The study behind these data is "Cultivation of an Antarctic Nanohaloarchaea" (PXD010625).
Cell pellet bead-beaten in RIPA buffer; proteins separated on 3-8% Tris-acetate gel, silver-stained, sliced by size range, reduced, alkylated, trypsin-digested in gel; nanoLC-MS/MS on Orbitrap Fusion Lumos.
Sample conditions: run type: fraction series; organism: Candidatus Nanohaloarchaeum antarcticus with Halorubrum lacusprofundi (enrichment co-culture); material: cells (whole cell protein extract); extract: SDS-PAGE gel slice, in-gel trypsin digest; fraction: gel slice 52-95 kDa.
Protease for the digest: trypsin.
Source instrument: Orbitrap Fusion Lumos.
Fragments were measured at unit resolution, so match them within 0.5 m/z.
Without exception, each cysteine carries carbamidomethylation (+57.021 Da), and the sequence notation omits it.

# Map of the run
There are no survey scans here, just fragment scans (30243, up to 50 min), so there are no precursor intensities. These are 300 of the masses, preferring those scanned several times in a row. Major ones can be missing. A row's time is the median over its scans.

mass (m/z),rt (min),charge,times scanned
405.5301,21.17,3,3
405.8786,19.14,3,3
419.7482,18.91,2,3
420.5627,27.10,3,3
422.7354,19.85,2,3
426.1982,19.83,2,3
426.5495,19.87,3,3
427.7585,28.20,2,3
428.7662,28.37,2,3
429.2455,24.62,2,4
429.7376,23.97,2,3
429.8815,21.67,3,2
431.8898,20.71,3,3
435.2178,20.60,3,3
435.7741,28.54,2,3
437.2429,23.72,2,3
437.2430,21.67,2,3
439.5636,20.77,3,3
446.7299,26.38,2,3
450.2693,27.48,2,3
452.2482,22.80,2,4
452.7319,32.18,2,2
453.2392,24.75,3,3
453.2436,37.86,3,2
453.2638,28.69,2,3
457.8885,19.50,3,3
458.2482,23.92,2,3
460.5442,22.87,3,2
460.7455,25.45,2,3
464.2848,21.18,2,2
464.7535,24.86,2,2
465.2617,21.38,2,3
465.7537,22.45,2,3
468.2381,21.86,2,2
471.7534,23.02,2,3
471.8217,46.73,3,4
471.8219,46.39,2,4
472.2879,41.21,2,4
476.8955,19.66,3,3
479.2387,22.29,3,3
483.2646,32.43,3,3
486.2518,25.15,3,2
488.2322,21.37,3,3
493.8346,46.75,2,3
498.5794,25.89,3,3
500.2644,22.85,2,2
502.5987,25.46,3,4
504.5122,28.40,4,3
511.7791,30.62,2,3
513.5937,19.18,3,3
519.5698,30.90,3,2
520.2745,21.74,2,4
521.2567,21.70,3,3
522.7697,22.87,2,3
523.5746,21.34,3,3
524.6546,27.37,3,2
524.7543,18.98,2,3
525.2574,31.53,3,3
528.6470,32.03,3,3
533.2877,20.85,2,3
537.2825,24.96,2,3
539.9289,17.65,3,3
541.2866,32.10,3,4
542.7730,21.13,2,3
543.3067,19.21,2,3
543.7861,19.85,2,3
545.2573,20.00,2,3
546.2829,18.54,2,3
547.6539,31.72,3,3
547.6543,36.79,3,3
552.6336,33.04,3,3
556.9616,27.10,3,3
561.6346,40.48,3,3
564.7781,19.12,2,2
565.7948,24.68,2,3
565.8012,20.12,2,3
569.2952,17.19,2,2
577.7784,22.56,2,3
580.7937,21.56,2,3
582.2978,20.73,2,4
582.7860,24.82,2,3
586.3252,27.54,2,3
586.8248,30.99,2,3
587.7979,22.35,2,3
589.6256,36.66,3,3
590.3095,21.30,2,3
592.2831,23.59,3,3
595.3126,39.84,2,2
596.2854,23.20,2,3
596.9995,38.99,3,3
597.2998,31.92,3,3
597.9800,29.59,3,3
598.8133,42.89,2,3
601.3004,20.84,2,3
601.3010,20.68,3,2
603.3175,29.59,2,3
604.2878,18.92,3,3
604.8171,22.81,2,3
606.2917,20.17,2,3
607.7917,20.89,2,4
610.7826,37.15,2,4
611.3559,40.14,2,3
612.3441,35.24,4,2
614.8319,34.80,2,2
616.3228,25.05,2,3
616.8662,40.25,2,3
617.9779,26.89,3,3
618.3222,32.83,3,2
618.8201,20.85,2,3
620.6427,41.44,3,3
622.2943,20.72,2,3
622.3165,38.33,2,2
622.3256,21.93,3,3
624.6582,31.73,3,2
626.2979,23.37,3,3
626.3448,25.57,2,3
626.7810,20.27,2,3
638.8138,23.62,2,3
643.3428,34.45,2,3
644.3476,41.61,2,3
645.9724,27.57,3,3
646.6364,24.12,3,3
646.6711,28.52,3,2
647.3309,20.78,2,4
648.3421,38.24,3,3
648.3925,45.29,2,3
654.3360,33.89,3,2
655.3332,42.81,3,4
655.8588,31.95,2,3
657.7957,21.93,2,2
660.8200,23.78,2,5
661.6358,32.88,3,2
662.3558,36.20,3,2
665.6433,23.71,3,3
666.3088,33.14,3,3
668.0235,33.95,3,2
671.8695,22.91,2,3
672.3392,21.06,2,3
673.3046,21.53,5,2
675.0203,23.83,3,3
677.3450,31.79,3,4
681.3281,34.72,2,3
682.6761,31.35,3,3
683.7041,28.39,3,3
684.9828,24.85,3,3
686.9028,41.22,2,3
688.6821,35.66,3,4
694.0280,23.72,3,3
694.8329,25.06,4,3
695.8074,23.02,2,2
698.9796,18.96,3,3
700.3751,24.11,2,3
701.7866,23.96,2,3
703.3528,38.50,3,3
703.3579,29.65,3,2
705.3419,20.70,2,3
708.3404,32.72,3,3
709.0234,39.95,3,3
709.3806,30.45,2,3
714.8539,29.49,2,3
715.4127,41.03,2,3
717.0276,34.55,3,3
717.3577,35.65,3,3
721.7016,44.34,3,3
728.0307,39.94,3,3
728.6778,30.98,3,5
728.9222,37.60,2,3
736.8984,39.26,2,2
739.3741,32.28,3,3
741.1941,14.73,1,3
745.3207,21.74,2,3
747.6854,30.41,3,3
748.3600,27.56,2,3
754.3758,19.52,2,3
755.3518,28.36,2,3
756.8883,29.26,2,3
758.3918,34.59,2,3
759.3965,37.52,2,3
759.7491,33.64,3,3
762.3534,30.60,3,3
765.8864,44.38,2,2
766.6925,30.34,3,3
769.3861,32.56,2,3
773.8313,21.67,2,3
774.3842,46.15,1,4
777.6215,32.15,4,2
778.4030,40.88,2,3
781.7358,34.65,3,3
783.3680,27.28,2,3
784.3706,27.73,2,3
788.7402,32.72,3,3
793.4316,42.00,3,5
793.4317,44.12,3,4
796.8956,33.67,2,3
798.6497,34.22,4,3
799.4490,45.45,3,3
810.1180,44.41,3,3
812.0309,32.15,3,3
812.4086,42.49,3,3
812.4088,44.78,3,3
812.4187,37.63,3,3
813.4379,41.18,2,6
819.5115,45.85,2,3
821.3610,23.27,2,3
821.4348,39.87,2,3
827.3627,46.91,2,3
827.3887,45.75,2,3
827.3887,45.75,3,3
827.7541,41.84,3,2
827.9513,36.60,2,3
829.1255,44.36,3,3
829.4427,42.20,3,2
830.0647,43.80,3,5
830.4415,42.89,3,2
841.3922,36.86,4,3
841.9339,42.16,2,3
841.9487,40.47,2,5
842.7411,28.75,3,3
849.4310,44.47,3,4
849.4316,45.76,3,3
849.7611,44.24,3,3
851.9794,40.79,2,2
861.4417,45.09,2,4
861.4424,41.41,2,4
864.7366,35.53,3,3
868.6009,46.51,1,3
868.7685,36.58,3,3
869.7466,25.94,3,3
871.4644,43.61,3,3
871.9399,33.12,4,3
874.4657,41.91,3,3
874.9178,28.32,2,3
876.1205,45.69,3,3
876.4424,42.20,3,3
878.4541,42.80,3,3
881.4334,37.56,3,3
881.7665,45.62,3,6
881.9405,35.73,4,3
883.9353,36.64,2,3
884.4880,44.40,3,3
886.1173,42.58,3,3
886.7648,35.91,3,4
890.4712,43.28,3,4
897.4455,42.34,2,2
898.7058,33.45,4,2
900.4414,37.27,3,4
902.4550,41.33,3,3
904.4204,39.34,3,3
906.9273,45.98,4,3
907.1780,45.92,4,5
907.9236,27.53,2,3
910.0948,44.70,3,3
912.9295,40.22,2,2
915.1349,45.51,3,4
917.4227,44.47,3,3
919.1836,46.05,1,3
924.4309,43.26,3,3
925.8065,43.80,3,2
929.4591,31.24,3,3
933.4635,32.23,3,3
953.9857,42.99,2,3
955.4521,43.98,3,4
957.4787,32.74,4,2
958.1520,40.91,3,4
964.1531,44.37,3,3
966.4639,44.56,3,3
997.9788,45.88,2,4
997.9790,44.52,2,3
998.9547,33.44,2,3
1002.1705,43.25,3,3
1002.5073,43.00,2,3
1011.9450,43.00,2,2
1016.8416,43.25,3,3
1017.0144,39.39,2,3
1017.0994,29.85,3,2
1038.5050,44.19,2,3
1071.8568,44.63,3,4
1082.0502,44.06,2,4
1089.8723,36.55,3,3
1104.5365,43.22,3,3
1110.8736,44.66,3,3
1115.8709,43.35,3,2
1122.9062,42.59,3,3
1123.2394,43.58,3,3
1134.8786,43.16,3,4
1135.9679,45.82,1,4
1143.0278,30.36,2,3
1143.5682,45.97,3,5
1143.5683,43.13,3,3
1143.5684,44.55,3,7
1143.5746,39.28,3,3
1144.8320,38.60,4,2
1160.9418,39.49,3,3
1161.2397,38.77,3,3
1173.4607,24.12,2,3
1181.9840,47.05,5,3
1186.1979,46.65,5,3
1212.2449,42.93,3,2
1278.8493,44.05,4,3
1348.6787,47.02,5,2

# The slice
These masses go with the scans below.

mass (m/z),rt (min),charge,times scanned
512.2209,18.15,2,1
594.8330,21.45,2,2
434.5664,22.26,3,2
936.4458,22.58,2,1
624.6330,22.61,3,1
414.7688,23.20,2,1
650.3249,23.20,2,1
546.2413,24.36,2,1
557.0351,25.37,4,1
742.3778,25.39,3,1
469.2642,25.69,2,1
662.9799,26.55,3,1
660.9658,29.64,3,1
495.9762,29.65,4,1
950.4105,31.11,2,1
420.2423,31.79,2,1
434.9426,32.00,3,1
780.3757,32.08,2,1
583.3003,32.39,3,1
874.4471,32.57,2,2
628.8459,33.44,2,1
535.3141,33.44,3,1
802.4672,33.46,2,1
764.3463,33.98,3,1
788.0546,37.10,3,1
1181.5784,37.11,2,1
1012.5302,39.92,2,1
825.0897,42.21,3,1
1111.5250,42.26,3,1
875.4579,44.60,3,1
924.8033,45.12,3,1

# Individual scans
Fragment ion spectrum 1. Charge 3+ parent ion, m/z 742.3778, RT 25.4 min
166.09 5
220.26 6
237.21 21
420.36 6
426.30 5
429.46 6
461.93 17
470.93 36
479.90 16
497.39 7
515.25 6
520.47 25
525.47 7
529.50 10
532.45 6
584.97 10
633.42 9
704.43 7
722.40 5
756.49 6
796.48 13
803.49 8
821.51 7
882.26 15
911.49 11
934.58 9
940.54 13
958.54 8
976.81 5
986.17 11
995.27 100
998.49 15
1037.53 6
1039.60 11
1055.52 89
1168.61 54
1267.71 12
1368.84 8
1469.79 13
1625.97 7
Fragment matches:
532.45 y5
633.42 y6 +T
796.48 y7 +Y
911.49 y8 +D
998.49 y9 +S
1055.52 y10 +G
1168.61 y11 +L
584.97 y11²⁺
1267.71 y12 +V
1368.84 y13 +T
1469.79 y14 +T
1625.97 y16 +GV
882.26 y17²⁺ +H
995.27 y19²⁺ +PE
237.21 b2 +VH
756.49 b7
429.46 b8²⁺ +T
958.54 b9 +T
479.90 b9²⁺
529.50 b10²⁺ +V
515.25 y5-NH3
1037.53 y10-H2O
986.17 y19-H2O²⁺
470.93 b9-H2O²⁺
1039.60 b10-H2O
520.47 b10-H2O²⁺
940.54 b18²⁺ or b9-H2O
Proposed peptide: VHPEHGVTTVLGSDYTGEAKK
Match confidence: confident
Could also be: none in contention

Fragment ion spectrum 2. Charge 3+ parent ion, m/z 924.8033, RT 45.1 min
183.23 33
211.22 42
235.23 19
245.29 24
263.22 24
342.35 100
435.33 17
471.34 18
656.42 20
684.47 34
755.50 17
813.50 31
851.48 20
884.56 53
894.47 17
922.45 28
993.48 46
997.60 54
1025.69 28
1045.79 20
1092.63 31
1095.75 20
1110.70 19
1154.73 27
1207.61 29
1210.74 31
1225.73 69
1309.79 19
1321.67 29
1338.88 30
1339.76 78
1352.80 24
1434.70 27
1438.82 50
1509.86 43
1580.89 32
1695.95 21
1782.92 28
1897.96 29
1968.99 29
Fragment matches:
245.29 y2 +LI
342.35 y3 +P
471.34 y4 +E
1025.69 y9
1154.73 y10 +E
1225.73 y11 +A
1338.88 y12 +L
263.22 b2 +VY
851.48 b8
922.45 b9 +A
993.48 b10 +A
1092.63 b11 +V
1207.61 b12 +D
1321.67 b13 +N
1434.70 b14 +L
1045.79 b20²⁺
235.23 a2
435.33 a4
Proposed peptide: VYAEADSDAAVDNLLAEGREIVEPLI
Match confidence: confident
Could also be: none in contention

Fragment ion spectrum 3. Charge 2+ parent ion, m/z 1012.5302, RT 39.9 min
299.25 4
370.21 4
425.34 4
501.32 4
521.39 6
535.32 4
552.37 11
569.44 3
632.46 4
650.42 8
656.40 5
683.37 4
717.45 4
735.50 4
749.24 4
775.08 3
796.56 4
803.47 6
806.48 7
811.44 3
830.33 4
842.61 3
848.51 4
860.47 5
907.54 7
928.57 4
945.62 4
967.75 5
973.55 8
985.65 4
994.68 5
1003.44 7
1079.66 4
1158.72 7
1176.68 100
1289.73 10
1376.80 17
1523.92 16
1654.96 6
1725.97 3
Fragment matches:
521.39 y5
650.42 y6 +E
806.48 y8 +GV
907.54 y9 +T
1079.66 y11 +AT
1176.68 y12 +P
1289.73 y13 +I
1376.80 y14 +S
1523.92 y15 +F
1654.96 y16 +M
1725.97 y17 +A
370.21 b4
501.32 b5 +M
735.50 b7 +FS
848.51 b8 +I
945.62 b9 +P
632.46 y6-H2O
1158.72 y12-H2O
717.45 b7-H2O
928.57 b9-NH3
Proposed peptide: LGQAMFSIPATTGVEFGLGK
Match confidence: confident
Could also be: none in contention

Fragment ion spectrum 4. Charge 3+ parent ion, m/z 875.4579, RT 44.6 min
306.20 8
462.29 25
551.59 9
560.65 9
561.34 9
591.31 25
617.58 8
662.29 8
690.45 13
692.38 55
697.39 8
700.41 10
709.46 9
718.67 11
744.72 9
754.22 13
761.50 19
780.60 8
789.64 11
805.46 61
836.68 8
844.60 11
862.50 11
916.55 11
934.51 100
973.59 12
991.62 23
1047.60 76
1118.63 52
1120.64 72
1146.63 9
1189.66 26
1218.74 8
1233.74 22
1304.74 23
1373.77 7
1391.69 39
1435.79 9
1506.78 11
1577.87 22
Fragment matches:
306.20 y2 +MR
462.29 y4 +GV
591.31 y5 +E
692.38 y6 +T
805.46 y7 +I
934.51 y8 +E
1047.60 y9 +L
1118.63 y10 +A
1189.66 y11 +A
1304.74 y12 +D
1391.69 y13 +S
690.45 b7
761.50 b8 +A
862.50 b9 +T
991.62 b10 +E
1120.64 b11 +E
1233.74 b12 +I
617.58 b12²⁺
1435.79 b14 +SD
718.67 b14²⁺
1506.78 b15 +A
754.22 b15²⁺
1577.87 b16 +A
789.64 b16²⁺
916.55 y8-H2O
1373.77 y13-H2O
1218.74 y23-H2O²⁺
844.60 b9-H2O
973.59 b10-H2O
709.46 b14-H2O²⁺
780.60 b16-H2O²⁺
Proposed peptide: GLIHLGVATEEISDAALEITEGVMR
Match confidence: confident
Could also be: none in contention

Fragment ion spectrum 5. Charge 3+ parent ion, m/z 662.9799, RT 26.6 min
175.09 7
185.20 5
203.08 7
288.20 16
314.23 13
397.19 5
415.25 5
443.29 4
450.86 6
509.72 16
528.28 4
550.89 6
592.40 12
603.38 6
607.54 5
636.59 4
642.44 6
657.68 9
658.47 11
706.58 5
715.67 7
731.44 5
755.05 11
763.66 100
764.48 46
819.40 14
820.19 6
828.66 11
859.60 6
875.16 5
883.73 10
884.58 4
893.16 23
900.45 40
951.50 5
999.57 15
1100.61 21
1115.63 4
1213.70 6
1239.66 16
Fragment matches:
288.20 y2 +LR
900.45 y8
450.86 y8²⁺
999.57 y9 +V
1100.61 y10 +T
550.89 y10²⁺
1213.70 y11 +L
607.54 y11²⁺
715.67 y13²⁺ +DT
509.72 y14³⁺ +P
828.66 y15²⁺ +E
893.16 y16²⁺ +E
203.08 b2 +TT
755.05 y14-H2O²⁺
819.40 y15-H2O²⁺
185.20 b2-H2O
314.23 b3-H2O
443.29 b4-H2O
763.66 y14²⁺ or y7
Proposed peptide: TTEEPDTLTVHGSESDLR
Match confidence: confident
Could also be: none in contention

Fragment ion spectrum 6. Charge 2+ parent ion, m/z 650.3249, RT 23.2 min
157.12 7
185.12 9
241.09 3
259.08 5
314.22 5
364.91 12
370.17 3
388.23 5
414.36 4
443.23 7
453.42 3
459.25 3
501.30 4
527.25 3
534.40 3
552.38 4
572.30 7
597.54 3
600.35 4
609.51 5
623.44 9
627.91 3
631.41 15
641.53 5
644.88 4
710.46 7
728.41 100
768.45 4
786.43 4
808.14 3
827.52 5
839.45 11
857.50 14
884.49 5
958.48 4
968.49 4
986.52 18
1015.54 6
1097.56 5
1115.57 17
Fragment matches:
534.40 y6
631.41 y7 +P
728.41 y8 +P
364.91 y8²⁺
857.50 y9 +E
986.52 y10 +E
1115.57 y11 +E
185.12 b2 +AL
314.22 b3 +E
443.23 b4 +E
572.30 b5 +E
459.25 y5-H2O
710.46 y8-H2O
839.45 y9-H2O
968.49 y10-H2O
1097.56 y11-H2O
157.12 a2
Proposed peptide: ALEEEPPGGTTAK
Match confidence: confident
Could also be: none in contention

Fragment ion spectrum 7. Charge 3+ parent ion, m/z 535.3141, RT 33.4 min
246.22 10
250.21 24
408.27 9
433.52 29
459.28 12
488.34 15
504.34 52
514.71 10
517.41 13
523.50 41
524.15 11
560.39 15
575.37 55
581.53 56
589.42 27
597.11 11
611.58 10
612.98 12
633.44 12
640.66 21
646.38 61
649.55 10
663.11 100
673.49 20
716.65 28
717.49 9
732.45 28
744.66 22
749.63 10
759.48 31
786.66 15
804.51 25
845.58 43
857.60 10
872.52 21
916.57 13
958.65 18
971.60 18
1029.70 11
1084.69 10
Fragment matches:
504.34 y5
575.37 y6 +A
646.38 y7 +A
759.48 y8 +L
872.52 y9 +I
971.60 y10 +V
1084.69 y11 +I
611.58 y12²⁺ +H
408.27 y12³⁺
716.65 y14²⁺ +PL
633.44 b6
732.45 b7 +V
845.58 b8 +I
958.65 b9 +L
1029.70 b10 +A
663.11 b14-H2O²⁺
Proposed peptide: TAPLHIVILAAGQGSR
Match confidence: confident
Could also be: none in contention

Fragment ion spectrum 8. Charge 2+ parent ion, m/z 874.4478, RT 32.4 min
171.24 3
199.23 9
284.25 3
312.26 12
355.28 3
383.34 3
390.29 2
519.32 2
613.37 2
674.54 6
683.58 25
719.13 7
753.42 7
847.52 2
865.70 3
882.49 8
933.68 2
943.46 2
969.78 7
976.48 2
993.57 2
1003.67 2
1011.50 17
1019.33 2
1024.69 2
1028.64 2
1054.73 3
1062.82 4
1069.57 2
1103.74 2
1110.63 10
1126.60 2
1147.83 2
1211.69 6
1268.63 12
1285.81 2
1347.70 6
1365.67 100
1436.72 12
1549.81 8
Fragment matches:
390.29 y3 +QSR
519.32 y4 +E
753.42 y6 +AY
882.49 y7 +E
1011.50 y8 +E
1110.63 y9 +V
1268.63 y11 +GT
1365.67 y12 +P
683.58 y12²⁺
1436.72 y13 +A
719.13 y13²⁺
1549.81 y14 +L
199.23 b2 +VV
312.26 b3 +L
383.34 b4 +A
993.57 y8-H2O
1347.70 y12-H2O
674.54 y12-H2O²⁺
171.24 a2
284.25 a3
355.28 a4
865.70 prec-H2O²⁺
Proposed peptide: VVLAPGTVEEAYEQSR
Match confidence: confident
Could also be: none in contention

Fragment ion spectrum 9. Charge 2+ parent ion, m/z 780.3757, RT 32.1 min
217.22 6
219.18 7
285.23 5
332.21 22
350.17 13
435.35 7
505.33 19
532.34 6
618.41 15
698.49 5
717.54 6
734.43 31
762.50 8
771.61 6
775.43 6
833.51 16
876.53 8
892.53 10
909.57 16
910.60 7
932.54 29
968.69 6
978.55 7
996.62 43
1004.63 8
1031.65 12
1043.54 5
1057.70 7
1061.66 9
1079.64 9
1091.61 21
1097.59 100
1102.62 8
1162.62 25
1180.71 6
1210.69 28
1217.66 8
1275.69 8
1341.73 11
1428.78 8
Fragment matches:
505.33 y5
618.41 y6 +L
909.57 y8 +QY
996.62 y9 +S
1097.59 y10 +T
1210.69 y11 +I
1341.73 y12 +M
1428.78 y13 +S
219.18 b2 +MS
350.17 b3 +M
892.53 y8-NH3
978.55 y9-H2O
1079.64 y10-H2O
332.21 b3-H2O
762.50 b7-NH3
435.35 a4
771.61 prec-H2O²⁺
910.60 y8 M+1
Proposed peptide: MSMITSQYLGETAK
Match confidence: confident
Could also be: none in contention

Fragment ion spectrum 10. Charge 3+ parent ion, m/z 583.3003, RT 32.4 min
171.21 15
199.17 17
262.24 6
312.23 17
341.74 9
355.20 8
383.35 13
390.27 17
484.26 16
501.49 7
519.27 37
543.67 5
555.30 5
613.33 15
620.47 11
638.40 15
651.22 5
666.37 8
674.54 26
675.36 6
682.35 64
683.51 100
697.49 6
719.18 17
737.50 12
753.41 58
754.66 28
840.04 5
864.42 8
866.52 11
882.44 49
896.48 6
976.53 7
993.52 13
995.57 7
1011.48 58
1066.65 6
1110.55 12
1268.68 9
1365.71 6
Same neutral mass as scan 8, in a different charge state and at about the same time. Shared peaks include scan 8's y6, y7, y8, y9, y11, y12, y12²⁺ and y13²⁺.
Fragment matches:
262.24 y2 +SR
390.27 y3 +Q
519.27 y4 +E
682.35 y5 +Y
341.74 y5²⁺
753.41 y6 +A
882.44 y7 +E
1011.48 y8 +E
1110.55 y9 +V
1268.68 y11 +GT
1365.71 y12 +P
683.51 y12²⁺
719.18 y13²⁺ +A
199.17 b2 +VV
312.23 b3 +L
383.35 b4 +A
638.40 b7 +PGT
737.50 b8 +V
866.52 b9 +E
995.57 b10 +E
1066.65 b11 +A
864.42 y7-H2O
674.54 y12-H2O²⁺
620.47 b7-H2O
171.21 a2
Proposed peptide: VVLAPGTVEEAYEQSR
Match confidence: confident
Could also be: none in contention

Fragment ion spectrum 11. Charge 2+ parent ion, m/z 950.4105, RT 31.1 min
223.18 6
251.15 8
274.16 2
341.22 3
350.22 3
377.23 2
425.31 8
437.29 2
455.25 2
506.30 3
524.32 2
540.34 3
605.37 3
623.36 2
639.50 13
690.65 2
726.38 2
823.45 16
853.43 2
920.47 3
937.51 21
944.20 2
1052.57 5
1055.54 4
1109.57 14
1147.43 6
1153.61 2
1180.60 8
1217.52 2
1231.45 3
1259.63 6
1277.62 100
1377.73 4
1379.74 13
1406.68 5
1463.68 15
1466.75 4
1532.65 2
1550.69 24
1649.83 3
Fragment matches:
425.31 y3 +YSR
540.34 y4 +D
726.38 y5 +W
823.45 y6 +P
937.51 y7 +N
1052.57 y8 +D
1109.57 y9 +G
1180.60 y10 +A
1277.62 y11 +P
639.50 y11²⁺
1406.68 y12 +E
1463.68 y13 +G
1550.69 y14 +S
1649.83 y15 +V
251.15 b2 +SY
350.22 b3 +V
437.29 b4 +S
623.36 b6 +GE
920.47 y7-NH3
1259.63 y11-H2O
1532.65 y14-H2O
605.37 b6-H2O
223.18 a2
Proposed peptide: SYVSGEPAGDNPWDYSR
Match confidence: confident
Could also be: none in contention

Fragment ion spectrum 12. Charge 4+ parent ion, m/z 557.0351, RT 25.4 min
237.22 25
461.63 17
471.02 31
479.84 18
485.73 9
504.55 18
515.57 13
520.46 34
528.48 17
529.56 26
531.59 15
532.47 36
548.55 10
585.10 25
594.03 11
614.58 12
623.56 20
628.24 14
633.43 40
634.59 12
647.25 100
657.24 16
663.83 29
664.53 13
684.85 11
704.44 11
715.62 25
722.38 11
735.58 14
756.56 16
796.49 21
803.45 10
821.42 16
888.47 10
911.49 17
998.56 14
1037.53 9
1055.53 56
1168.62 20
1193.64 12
The same neutral mass as scan 1, in a different charge state and at about the same time. The peaks in common include scan 1's y5, y6, y7, y8, y9, y10, y11 and y11²⁺.
Fragment matches:
532.47 y5
633.43 y6 +T
796.49 y7 +Y
911.49 y8 +D
998.56 y9 +S
1055.53 y10 +G
528.48 y10²⁺
1168.62 y11 +L
585.10 y11²⁺
684.85 y13²⁺ +TV
735.58 y14²⁺ +T
663.83 y19³⁺
237.22 b2 +VH
756.56 b7
479.84 b9²⁺ +TT
529.56 b10²⁺ +V
614.58 b12²⁺ +LG
715.62 b14²⁺ +SD
1037.53 y10-H2O
520.46 b10-H2O²⁺
Proposed peptide: VHPEHGVTTVLGSDYTGEAKK
Match confidence: confident
Could also be: none in contention

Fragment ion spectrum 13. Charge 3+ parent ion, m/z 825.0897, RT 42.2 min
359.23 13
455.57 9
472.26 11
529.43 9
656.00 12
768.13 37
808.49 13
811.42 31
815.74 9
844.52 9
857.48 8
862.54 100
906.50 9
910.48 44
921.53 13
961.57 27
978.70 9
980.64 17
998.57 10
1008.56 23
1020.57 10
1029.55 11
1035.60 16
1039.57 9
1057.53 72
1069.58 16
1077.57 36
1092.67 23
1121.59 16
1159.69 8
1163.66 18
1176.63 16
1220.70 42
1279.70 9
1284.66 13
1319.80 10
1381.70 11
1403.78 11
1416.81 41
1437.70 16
Fragment matches:
862.54 y7
961.57 y8 +V
1092.67 y9 +M
1163.66 y10 +A
1220.70 y11 +G
1319.80 y12 +V
1416.81 y13 +P
811.42 b8
910.48 b9 +V
1057.53 b10 +F
529.43 b10²⁺
656.00 b13²⁺ +PVG
1381.70 b14 +A
844.52 y7-H2O
1159.69 y22-H2O²⁺
1039.57 b10-H2O
1029.55 a10
Proposed peptide: HASATDLDVFPVGAMVPLLNSYR
Match confidence: probable
Could also be: none in contention

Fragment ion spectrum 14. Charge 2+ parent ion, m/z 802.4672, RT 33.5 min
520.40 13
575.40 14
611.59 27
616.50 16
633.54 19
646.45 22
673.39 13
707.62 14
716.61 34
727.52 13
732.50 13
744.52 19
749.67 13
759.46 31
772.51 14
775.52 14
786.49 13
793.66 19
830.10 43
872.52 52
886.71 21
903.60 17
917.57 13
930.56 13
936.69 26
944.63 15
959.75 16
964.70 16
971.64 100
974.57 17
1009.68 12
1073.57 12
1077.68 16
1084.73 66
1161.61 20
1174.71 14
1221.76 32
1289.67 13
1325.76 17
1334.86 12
Same neutral mass as scan 7, in a different charge state and at about the same time. Recurring here: that scan's y6, y7, y8, y9, y10, y11, y12²⁺ and y14²⁺.
Fragment matches:
575.40 y6
646.45 y7 +A
759.46 y8 +L
872.52 y9 +I
971.64 y10 +V
1084.73 y11 +I
1221.76 y12 +H
611.59 y12²⁺
1334.86 y13 +L
716.61 y14²⁺ +P
520.40 b5
633.54 b6 +I
732.50 b7 +V
1325.76 b14-NH3
793.66 prec-H2O²⁺
Proposed peptide: TAPLHIVILAAGQGSR
Match confidence: confident
Could also be: none in contention

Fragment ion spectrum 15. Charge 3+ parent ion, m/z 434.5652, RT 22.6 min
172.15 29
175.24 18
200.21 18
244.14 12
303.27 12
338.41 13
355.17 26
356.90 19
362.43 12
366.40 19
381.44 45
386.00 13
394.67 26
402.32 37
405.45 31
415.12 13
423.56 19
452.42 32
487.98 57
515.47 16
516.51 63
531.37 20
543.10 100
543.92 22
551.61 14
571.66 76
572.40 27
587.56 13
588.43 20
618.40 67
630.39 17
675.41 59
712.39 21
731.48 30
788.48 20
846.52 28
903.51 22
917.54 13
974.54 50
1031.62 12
Fragment matches:
175.24 y1 +R
303.27 y2 +Q
402.32 y3 +V
618.40 y5 +TD
731.48 y6 +I
366.40 y6²⁺
846.52 y7 +D
917.54 y8 +A
Proposed peptide: RLDADITDVQR
Match confidence: probable
Could also be: none in contention

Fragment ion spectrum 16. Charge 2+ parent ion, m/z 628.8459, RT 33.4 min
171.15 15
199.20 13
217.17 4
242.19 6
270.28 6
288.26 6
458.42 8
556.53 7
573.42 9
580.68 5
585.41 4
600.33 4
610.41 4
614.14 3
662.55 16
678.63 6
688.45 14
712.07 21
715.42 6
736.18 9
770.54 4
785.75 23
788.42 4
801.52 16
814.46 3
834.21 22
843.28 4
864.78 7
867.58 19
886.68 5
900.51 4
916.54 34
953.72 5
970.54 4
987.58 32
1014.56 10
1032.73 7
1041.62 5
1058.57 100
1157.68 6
Fragment matches:
288.26 y2 +LR
458.42 y4 +GL
573.42 y5 +D
688.45 y6 +D
801.52 y7 +L
916.54 y8 +D
987.58 y9 +A
1058.57 y10 +A
1157.68 y11 +V
199.20 b2 +VV
970.54 y9-NH3
1041.62 y10-NH3
171.15 a2
242.19 a3
Proposed peptide: VVAADLDDGLLR
Match confidence: confident
Could also be: none in contention

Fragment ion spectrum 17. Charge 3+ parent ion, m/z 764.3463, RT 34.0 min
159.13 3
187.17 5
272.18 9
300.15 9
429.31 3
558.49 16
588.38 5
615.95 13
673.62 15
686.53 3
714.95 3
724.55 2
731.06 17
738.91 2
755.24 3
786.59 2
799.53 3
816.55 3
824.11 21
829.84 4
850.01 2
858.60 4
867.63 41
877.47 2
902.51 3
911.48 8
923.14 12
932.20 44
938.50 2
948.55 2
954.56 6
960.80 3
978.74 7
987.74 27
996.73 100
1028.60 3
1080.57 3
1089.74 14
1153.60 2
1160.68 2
Fragment matches:
588.38 y5
816.55 y7 +ID
558.49 y10²⁺ +AVE
673.62 y12²⁺ +DD
731.06 y13²⁺ +D
824.11 y14²⁺ +W
867.63 y15²⁺ +S
932.20 y16²⁺ +E
996.73 y17²⁺ +E
1089.74 y18²⁺ +W
300.15 b2 +LW
429.31 b3 +E
799.53 y7-NH3
858.60 y15-H2O²⁺
923.14 y16-H2O²⁺
987.74 y17-H2O²⁺
1080.57 y18-H2O²⁺
272.18 a2
159.13 immonium W
Proposed peptide: LWEESWDDDAVEIDREAGR
Match confidence: confident
Could also be: none in contention

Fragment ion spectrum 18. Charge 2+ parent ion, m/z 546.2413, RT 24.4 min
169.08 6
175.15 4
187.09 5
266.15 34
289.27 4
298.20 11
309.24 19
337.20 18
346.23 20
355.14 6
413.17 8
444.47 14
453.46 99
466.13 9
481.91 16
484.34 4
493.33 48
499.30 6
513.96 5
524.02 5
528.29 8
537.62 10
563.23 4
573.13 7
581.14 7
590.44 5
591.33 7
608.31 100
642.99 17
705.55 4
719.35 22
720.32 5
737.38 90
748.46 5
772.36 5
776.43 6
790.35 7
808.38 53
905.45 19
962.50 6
Fragment matches:
175.15 y1 +R
289.27 y2 +N
346.23 y3 +G
493.33 y4 +F
608.31 y5 +D
737.38 y6 +E
808.38 y7 +A
905.45 y8 +P
453.46 y8²⁺
962.50 y9 +G
481.91 y9²⁺
187.09 b2 +EG
355.14 b4 +PA
484.34 b5 +E
590.44 y5-H2O
591.33 y5-NH3
719.35 y6-H2O
790.35 y7-H2O
444.47 y8-H2O²⁺
169.08 b2-H2O
266.15 b3-H2O
337.20 b4-H2O
466.13 b5-H2O
Proposed peptide: EGPAEDFGNR
Match confidence: confident
Could also be: none in contention

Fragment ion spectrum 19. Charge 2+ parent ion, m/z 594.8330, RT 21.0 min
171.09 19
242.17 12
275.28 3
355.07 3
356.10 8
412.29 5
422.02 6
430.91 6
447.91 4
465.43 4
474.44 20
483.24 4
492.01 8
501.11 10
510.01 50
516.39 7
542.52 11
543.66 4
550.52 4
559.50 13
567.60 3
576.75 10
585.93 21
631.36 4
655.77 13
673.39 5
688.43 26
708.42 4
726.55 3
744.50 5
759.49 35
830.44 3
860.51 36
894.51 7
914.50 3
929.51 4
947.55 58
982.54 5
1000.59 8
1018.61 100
Fragment matches:
275.28 y2 +KK
516.39 y4 +QL
631.36 y5 +D
688.43 y6 +G
759.49 y7 +A
860.51 y8 +T
430.91 y8²⁺
947.55 y9 +S
474.44 y9²⁺
1018.61 y10 +A
510.01 y10²⁺
559.50 y11²⁺ +V
171.09 b2 +AV
242.17 b3 +A
673.39 b8
914.50 b10 +QL
929.51 y9-H2O
465.43 y9-H2O²⁺
1000.59 y10-H2O
412.29 b5-H2O
483.24 b6-H2O
585.93 prec-H2O²⁺
Proposed peptide: AVASTAGDQLKK
Match confidence: confident
Could also be: none in contention

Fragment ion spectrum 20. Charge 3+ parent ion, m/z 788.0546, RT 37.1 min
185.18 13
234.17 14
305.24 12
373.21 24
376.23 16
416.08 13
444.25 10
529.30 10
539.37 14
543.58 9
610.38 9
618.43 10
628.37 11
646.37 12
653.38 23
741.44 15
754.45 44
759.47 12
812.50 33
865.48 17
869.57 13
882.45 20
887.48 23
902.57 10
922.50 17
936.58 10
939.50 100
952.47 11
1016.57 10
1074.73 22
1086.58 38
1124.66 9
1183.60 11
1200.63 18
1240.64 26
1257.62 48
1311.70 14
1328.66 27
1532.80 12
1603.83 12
Fragment matches:
234.17 y2 +SK
305.24 y3 +A
376.23 y4 +A
539.37 y5 +Y
653.38 y6 +N
754.45 y7 +T
882.45 y8 +Q
939.50 y9 +G
1086.58 y10 +F
1200.63 y11 +N
1257.62 y12 +G
1328.66 y13 +A
1532.80 y15 +GF
1603.83 y16 +A
902.57 y18²⁺ +SI
373.21 b3 +IVC
646.37 b6 +VSS
759.47 b7 +I
887.48 b9 +AG
865.48 y8-NH3
922.50 y9-NH3
1183.60 y11-NH3
1240.64 y12-NH3
628.37 b6-H2O
812.50 b8-H2O
869.57 b9-H2O
1016.57 b10-H2O
185.18 a2
618.43 a6
444.25 b9²⁺ or a4
Proposed peptide: IVCVSSIAGFAGNFGQTNYAASK
Match confidence: confident
Could also be: none in contention

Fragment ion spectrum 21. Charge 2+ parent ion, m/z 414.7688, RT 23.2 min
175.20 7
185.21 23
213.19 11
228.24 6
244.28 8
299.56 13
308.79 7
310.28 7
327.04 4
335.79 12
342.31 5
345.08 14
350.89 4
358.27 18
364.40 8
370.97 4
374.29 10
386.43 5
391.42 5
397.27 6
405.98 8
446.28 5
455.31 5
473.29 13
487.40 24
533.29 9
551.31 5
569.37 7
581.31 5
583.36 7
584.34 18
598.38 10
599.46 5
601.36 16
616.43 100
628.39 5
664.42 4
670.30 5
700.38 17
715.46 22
Fragment matches:
175.20 y1 +R
374.29 y3 +AK
487.40 y4 +L
244.28 y4²⁺
616.43 y5 +E
308.79 y5²⁺
715.46 y6 +V
358.27 y6²⁺
213.19 b2 +LV
342.31 b3 +E
455.31 b4 +L
598.38 y5-H2O
185.21 a2
405.98 prec-H2O²⁺
Proposed peptide: LVELAKR
Match confidence: possible
Could also be: LVELARK (unlikely)

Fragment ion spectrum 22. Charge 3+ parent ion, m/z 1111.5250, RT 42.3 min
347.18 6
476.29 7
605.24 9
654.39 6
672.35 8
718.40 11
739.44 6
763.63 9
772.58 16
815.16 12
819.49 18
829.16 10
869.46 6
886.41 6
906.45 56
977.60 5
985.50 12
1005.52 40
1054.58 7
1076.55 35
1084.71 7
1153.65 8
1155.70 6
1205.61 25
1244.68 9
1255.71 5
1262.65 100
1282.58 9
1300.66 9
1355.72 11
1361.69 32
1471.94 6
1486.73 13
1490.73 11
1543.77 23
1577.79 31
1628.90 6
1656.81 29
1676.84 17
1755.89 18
Fragment matches:
347.18 y3 +GDR
476.29 y4 +E
605.24 y5 +E
718.40 y6 +L
819.49 y7 +T
906.45 y8 +S
1005.52 y9 +V
1076.55 y10 +A
1205.61 y11 +E
1262.65 y12 +G
1361.69 y13 +V
1490.73 y14 +E
1577.79 y15 +S
1676.84 y16 +V
1054.58 y30³⁺
672.35 b7
1486.73 b14
1543.77 b15 +G
772.58 b15²⁺
1656.81 b16 +I
829.16 b16²⁺
1755.89 b17 +V
1244.68 y12-H2O
886.41 y17-H2O²⁺
1471.94 y28-H2O²⁺
654.39 b7-H2O
763.63 b15-H2O²⁺
869.46 b17-H2O²⁺
977.60 b19-H2O²⁺
1155.70 b23-H2O²⁺
1084.71 a11
1355.72 b13 or b27-H2O²⁺
Proposed peptide: TAAEEGIVFGHENMGIVSEVGEAVSTLEEGDR
Match confidence: confident
Could also be: none in contention

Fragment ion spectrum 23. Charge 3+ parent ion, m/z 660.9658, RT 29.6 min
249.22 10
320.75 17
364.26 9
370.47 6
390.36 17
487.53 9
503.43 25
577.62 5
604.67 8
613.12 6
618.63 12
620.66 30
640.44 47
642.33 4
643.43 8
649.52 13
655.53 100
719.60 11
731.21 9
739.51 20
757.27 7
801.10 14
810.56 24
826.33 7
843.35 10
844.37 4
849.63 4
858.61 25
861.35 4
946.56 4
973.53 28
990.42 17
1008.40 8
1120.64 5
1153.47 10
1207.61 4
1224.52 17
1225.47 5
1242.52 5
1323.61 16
Fragment matches:
390.36 y4
503.43 y5 +I
640.44 y6 +H
320.75 y6²⁺
739.51 y7 +V
370.47 y7²⁺
810.56 y8 +A
973.53 y9 +Y
487.53 y9²⁺
1120.64 y10 +F
1207.61 y11 +S
604.67 y11²⁺
719.60 y13²⁺ +DD
801.10 y14²⁺ +Y
858.61 y15²⁺ +D
618.63 y16³⁺ +H
861.35 b7
1008.40 b8 +F
1242.52 b10 +YA
849.63 y15-H2O²⁺
249.22 b2-NH3
364.26 b3-NH3
642.33 b5-NH3
757.27 b6-NH3
843.35 b7-H2O
990.42 b8-H2O
1153.47 b9-H2O
1224.52 b10-H2O
1323.61 b11-H2O
731.21 b12-H2O²⁺ or b12-NH3²⁺
1225.47 b10-H2O M+1
Proposed peptide: QHDYDDSFYAVHISAGR
Match confidence: confident
Could also be: none in contention

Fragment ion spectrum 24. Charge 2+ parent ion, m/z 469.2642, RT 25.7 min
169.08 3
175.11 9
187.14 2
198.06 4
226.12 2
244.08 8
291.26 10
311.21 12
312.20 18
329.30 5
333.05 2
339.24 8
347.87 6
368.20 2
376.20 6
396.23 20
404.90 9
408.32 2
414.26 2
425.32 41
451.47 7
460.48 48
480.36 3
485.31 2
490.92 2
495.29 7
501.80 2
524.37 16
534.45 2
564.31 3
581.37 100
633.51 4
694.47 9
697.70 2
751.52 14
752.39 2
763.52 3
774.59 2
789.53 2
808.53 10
Fragment matches:
175.11 y1 +R
312.20 y2 +H
425.32 y3 +L
524.37 y4 +V
581.37 y5 +G
291.26 y5²⁺
694.47 y6 +L
347.87 y6²⁺
751.52 y7 +G
376.20 y7²⁺
808.53 y8 +G
404.90 y8²⁺
187.14 b2 +EG
244.08 b3 +G
414.26 b5 +LG
763.52 b8 +VLH
564.31 y5-NH3
169.08 b2-H2O
226.12 b3-H2O
339.24 b4-H2O
396.23 b5-H2O
495.29 b6-H2O
329.30 a4
460.48 prec-H2O²⁺
752.39 y7 M+1
Proposed peptide: EGGLGVLHR
Match confidence: confident
Could also be: none in contention

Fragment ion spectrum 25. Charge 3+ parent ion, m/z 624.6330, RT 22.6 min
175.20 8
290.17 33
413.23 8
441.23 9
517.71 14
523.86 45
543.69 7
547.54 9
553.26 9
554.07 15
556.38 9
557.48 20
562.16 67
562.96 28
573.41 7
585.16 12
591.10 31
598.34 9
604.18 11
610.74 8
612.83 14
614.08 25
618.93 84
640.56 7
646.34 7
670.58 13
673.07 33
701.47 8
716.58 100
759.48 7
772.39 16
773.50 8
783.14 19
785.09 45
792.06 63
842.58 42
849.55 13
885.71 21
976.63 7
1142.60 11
Fragment matches:
175.20 y1 +R
290.17 y2 +D
646.34 y5 +IQD
759.48 y6 +L
673.07 y11²⁺
716.58 y12²⁺ +S
785.09 y13²⁺ +H
523.86 y13³⁺
842.58 y14²⁺ +D
562.16 y14³⁺
885.71 y15²⁺ +S
591.10 y15³⁺
441.23 b4
557.48 b10²⁺
614.08 b11²⁺ +L
670.58 b12²⁺ +I
792.06 b14²⁺ +QD
849.55 b15²⁺ +D
585.16 y15-H2O³⁺
783.14 b14-H2O²⁺
413.23 a4
618.93 prec-H2O³⁺
Proposed peptide: TSDHSTAREQLIQDDR
Match confidence: confident
Could also be: none in contention

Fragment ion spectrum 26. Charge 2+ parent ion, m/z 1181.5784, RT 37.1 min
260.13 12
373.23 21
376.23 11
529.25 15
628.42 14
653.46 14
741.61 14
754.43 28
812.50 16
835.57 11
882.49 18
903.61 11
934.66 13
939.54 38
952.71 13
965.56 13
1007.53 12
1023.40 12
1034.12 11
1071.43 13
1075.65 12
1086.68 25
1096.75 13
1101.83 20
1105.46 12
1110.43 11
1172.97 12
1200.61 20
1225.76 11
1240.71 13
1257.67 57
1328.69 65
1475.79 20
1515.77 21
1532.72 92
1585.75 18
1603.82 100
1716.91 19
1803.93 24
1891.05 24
Same neutral mass as scan 20, in a different charge state and at about the same time. The peaks in common include that scan's y8, y9, y10, y11, y12, y13, y15 and y16.
Fragment matches:
376.23 y4
653.46 y6 +NY
754.43 y7 +T
882.49 y8 +Q
939.54 y9 +G
1086.68 y10 +F
1200.61 y11 +N
1257.67 y12 +G
1328.69 y13 +A
1475.79 y14 +F
1532.72 y15 +G
1603.82 y16 +A
1716.91 y17 +I
1803.93 y18 +S
1891.05 y19 +S
1075.65 y21²⁺ +CV
373.23 b3 +IVC
1240.71 y12-NH3
1515.77 y15-NH3
1585.75 y16-H2O
628.42 b6-H2O
741.61 b7-H2O
812.50 b8-H2O
1172.97 prec-H2O²⁺
Proposed peptide: IVCVSSIAGFAGNFGQTNYAASK
Match confidence: confident
Could also be: none in contention

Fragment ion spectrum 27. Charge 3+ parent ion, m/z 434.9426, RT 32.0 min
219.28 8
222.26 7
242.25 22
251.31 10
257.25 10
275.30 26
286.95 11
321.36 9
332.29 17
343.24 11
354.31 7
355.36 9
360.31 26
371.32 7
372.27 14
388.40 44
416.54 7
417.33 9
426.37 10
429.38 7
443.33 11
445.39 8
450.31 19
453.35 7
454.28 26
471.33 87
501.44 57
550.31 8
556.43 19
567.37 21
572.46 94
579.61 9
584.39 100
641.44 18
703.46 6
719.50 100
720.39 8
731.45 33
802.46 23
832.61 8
Fragment matches:
275.30 y2 +KK
388.40 y3 +L
501.44 y4 +I
251.31 y4²⁺
572.46 y5 +A
286.95 y5²⁺
719.50 y6 +F
360.31 y6²⁺
832.61 y7 +I
257.25 b2 +KQ
372.27 b3 +D
471.33 b4 +V
584.39 b5 +I
731.45 b6 +F
802.46 b7 +A
371.32 y3-NH3
354.31 b3-H2O
453.35 b4-H2O
454.28 b4-NH3
567.37 b5-NH3
443.33 a4
720.39 y6 M+1
Proposed peptide: KQDVIFAILKK
Match confidence: confident
Could also be: none in contention

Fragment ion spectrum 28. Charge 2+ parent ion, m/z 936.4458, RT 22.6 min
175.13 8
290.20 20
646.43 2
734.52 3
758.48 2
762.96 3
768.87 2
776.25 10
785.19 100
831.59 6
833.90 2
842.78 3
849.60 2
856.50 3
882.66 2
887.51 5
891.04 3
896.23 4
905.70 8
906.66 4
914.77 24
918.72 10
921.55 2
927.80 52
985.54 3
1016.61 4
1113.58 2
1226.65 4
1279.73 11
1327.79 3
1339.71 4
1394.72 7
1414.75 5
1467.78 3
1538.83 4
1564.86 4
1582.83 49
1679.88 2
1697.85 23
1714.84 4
The same neutral mass as scan 25, at another charge and at about the same time. Shared peaks include that scan's b15²⁺, y1, y2, y5 and y13²⁺.
Fragment matches:
175.13 y1 +R
290.20 y2 +D
646.43 y5 +IQD
887.51 y7 +QL
1016.61 y8 +E
785.19 y13²⁺
856.50 b8
985.54 b9 +E
1113.58 b10 +Q
1339.71 b12 +LI
1467.78 b13 +Q
734.52 b13²⁺
1582.83 b14 +D
1697.85 b15 +D
849.60 b15²⁺
1327.79 y11-NH3
1414.75 y12-NH3
776.25 y13-H2O²⁺
1564.86 b14-H2O
1679.88 b15-H2O
927.80 prec-H2O²⁺
Proposed peptide: TSDHSTAREQLIQDDR
Match confidence: confident
Could also be: none in contention

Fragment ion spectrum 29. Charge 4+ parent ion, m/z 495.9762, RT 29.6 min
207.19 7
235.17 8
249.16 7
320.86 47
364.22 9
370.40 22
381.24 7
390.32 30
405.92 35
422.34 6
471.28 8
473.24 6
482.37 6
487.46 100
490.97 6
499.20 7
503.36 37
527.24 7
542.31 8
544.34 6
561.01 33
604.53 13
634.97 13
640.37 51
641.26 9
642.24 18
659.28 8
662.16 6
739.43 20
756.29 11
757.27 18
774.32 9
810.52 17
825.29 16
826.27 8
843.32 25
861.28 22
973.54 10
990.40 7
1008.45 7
The same neutral mass as scan 23, in a different charge state and at about the same time. Shared peaks include scan 23's y6, y6²⁺, y7, y7²⁺, y8, y9, y9²⁺ and y11²⁺.
Fragment matches:
390.32 y4
503.36 y5 +I
640.37 y6 +H
320.86 y6²⁺
739.43 y7 +V
370.40 y7²⁺
810.52 y8 +A
405.92 y8²⁺
973.54 y9 +Y
487.46 y9²⁺
561.01 y10²⁺ +F
604.53 y11²⁺ +S
381.24 b3 +QHD
544.34 b4 +Y
659.28 b5 +D
774.32 b6 +D
861.28 b7 +S
1008.45 b8 +F
249.16 b2-NH3
364.22 b3-NH3
527.24 b4-NH3
642.24 b5-NH3
756.29 b6-H2O
757.27 b6-NH3
843.32 b7-H2O
990.40 b8-H2O
Proposed peptide: QHDYDDSFYAVHISAGR
Match confidence: confident
Could also be: none in contention

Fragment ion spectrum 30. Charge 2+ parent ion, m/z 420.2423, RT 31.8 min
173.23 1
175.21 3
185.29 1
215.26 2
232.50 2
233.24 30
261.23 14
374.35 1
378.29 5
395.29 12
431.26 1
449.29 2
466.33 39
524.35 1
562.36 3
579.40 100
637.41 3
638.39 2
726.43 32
Fragment matches:
175.21 y1 +R
395.29 y3 +YG
466.33 y4 +A
579.40 y5 +L
726.43 y6 +F
261.23 b2 +LF
374.35 b3 +L
378.29 y3-NH3
562.36 y5-NH3
233.24 a2
637.41 a6
Proposed peptide: LFLAYGR
Match confidence: confident
Could also be: none in contention

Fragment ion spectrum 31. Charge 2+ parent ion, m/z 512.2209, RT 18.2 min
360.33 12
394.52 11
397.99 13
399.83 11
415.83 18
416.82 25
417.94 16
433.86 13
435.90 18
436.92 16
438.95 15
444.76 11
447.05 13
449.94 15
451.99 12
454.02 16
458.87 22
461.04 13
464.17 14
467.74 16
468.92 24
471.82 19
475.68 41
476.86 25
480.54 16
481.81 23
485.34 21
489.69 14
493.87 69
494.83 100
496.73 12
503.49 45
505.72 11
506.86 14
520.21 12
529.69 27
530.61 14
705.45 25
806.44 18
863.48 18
Fragment matches:
360.33 y3 +NVK
520.21 y4 +C
705.45 y6 +GQ
806.44 y7 +T
863.48 y8 +G
503.49 prec-H2O²⁺
Proposed peptide: CGTGQCNVK
Match confidence: probable
Could also be: none in contention

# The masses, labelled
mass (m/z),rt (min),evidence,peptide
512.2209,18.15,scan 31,CGTGQCNVK
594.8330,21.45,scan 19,AVASTAGDQLKK
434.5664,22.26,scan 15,RLDADITDVQR
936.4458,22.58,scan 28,TSDHSTAREQLIQDDR
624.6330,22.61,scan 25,TSDHSTAREQLIQDDR
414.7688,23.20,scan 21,LVELAKR (uncertain)
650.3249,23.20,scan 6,ALEEEPPGGTTAK
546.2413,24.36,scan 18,EGPAEDFGNR
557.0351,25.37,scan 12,VHPEHGVTTVLGSDYTGEAKK
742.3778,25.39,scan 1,VHPEHGVTTVLGSDYTGEAKK
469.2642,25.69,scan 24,EGGLGVLHR
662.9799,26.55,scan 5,TTEEPDTLTVHGSESDLR
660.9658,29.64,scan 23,QHDYDDSFYAVHISAGR
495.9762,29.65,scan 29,QHDYDDSFYAVHISAGR
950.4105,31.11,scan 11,SYVSGEPAGDNPWDYSR
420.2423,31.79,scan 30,LFLAYGR
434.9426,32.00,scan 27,KQDVIFAILKK
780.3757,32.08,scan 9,MSMITSQYLGETAK
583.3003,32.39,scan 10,VVLAPGTVEEAYEQSR
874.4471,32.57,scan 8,VVLAPGTVEEAYEQSR
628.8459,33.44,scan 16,VVAADLDDGLLR
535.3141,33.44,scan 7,TAPLHIVILAAGQGSR
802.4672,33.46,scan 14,TAPLHIVILAAGQGSR
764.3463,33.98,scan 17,LWEESWDDDAVEIDREAGR
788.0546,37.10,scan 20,IVCVSSIAGFAGNFGQTNYAASK
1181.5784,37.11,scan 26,IVCVSSIAGFAGNFGQTNYAASK
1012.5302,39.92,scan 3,LGQAMFSIPATTGVEFGLGK
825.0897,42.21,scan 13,HASATDLDVFPVGAMVPLLNSYR
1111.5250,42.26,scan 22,TAAEEGIVFGHENMGIVSEVGEAVSTLEEGDR
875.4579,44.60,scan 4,GLIHLGVATEEISDAALEITEGVMR
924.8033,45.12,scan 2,VYAEADSDAAVDNLLAEGREIVEPLI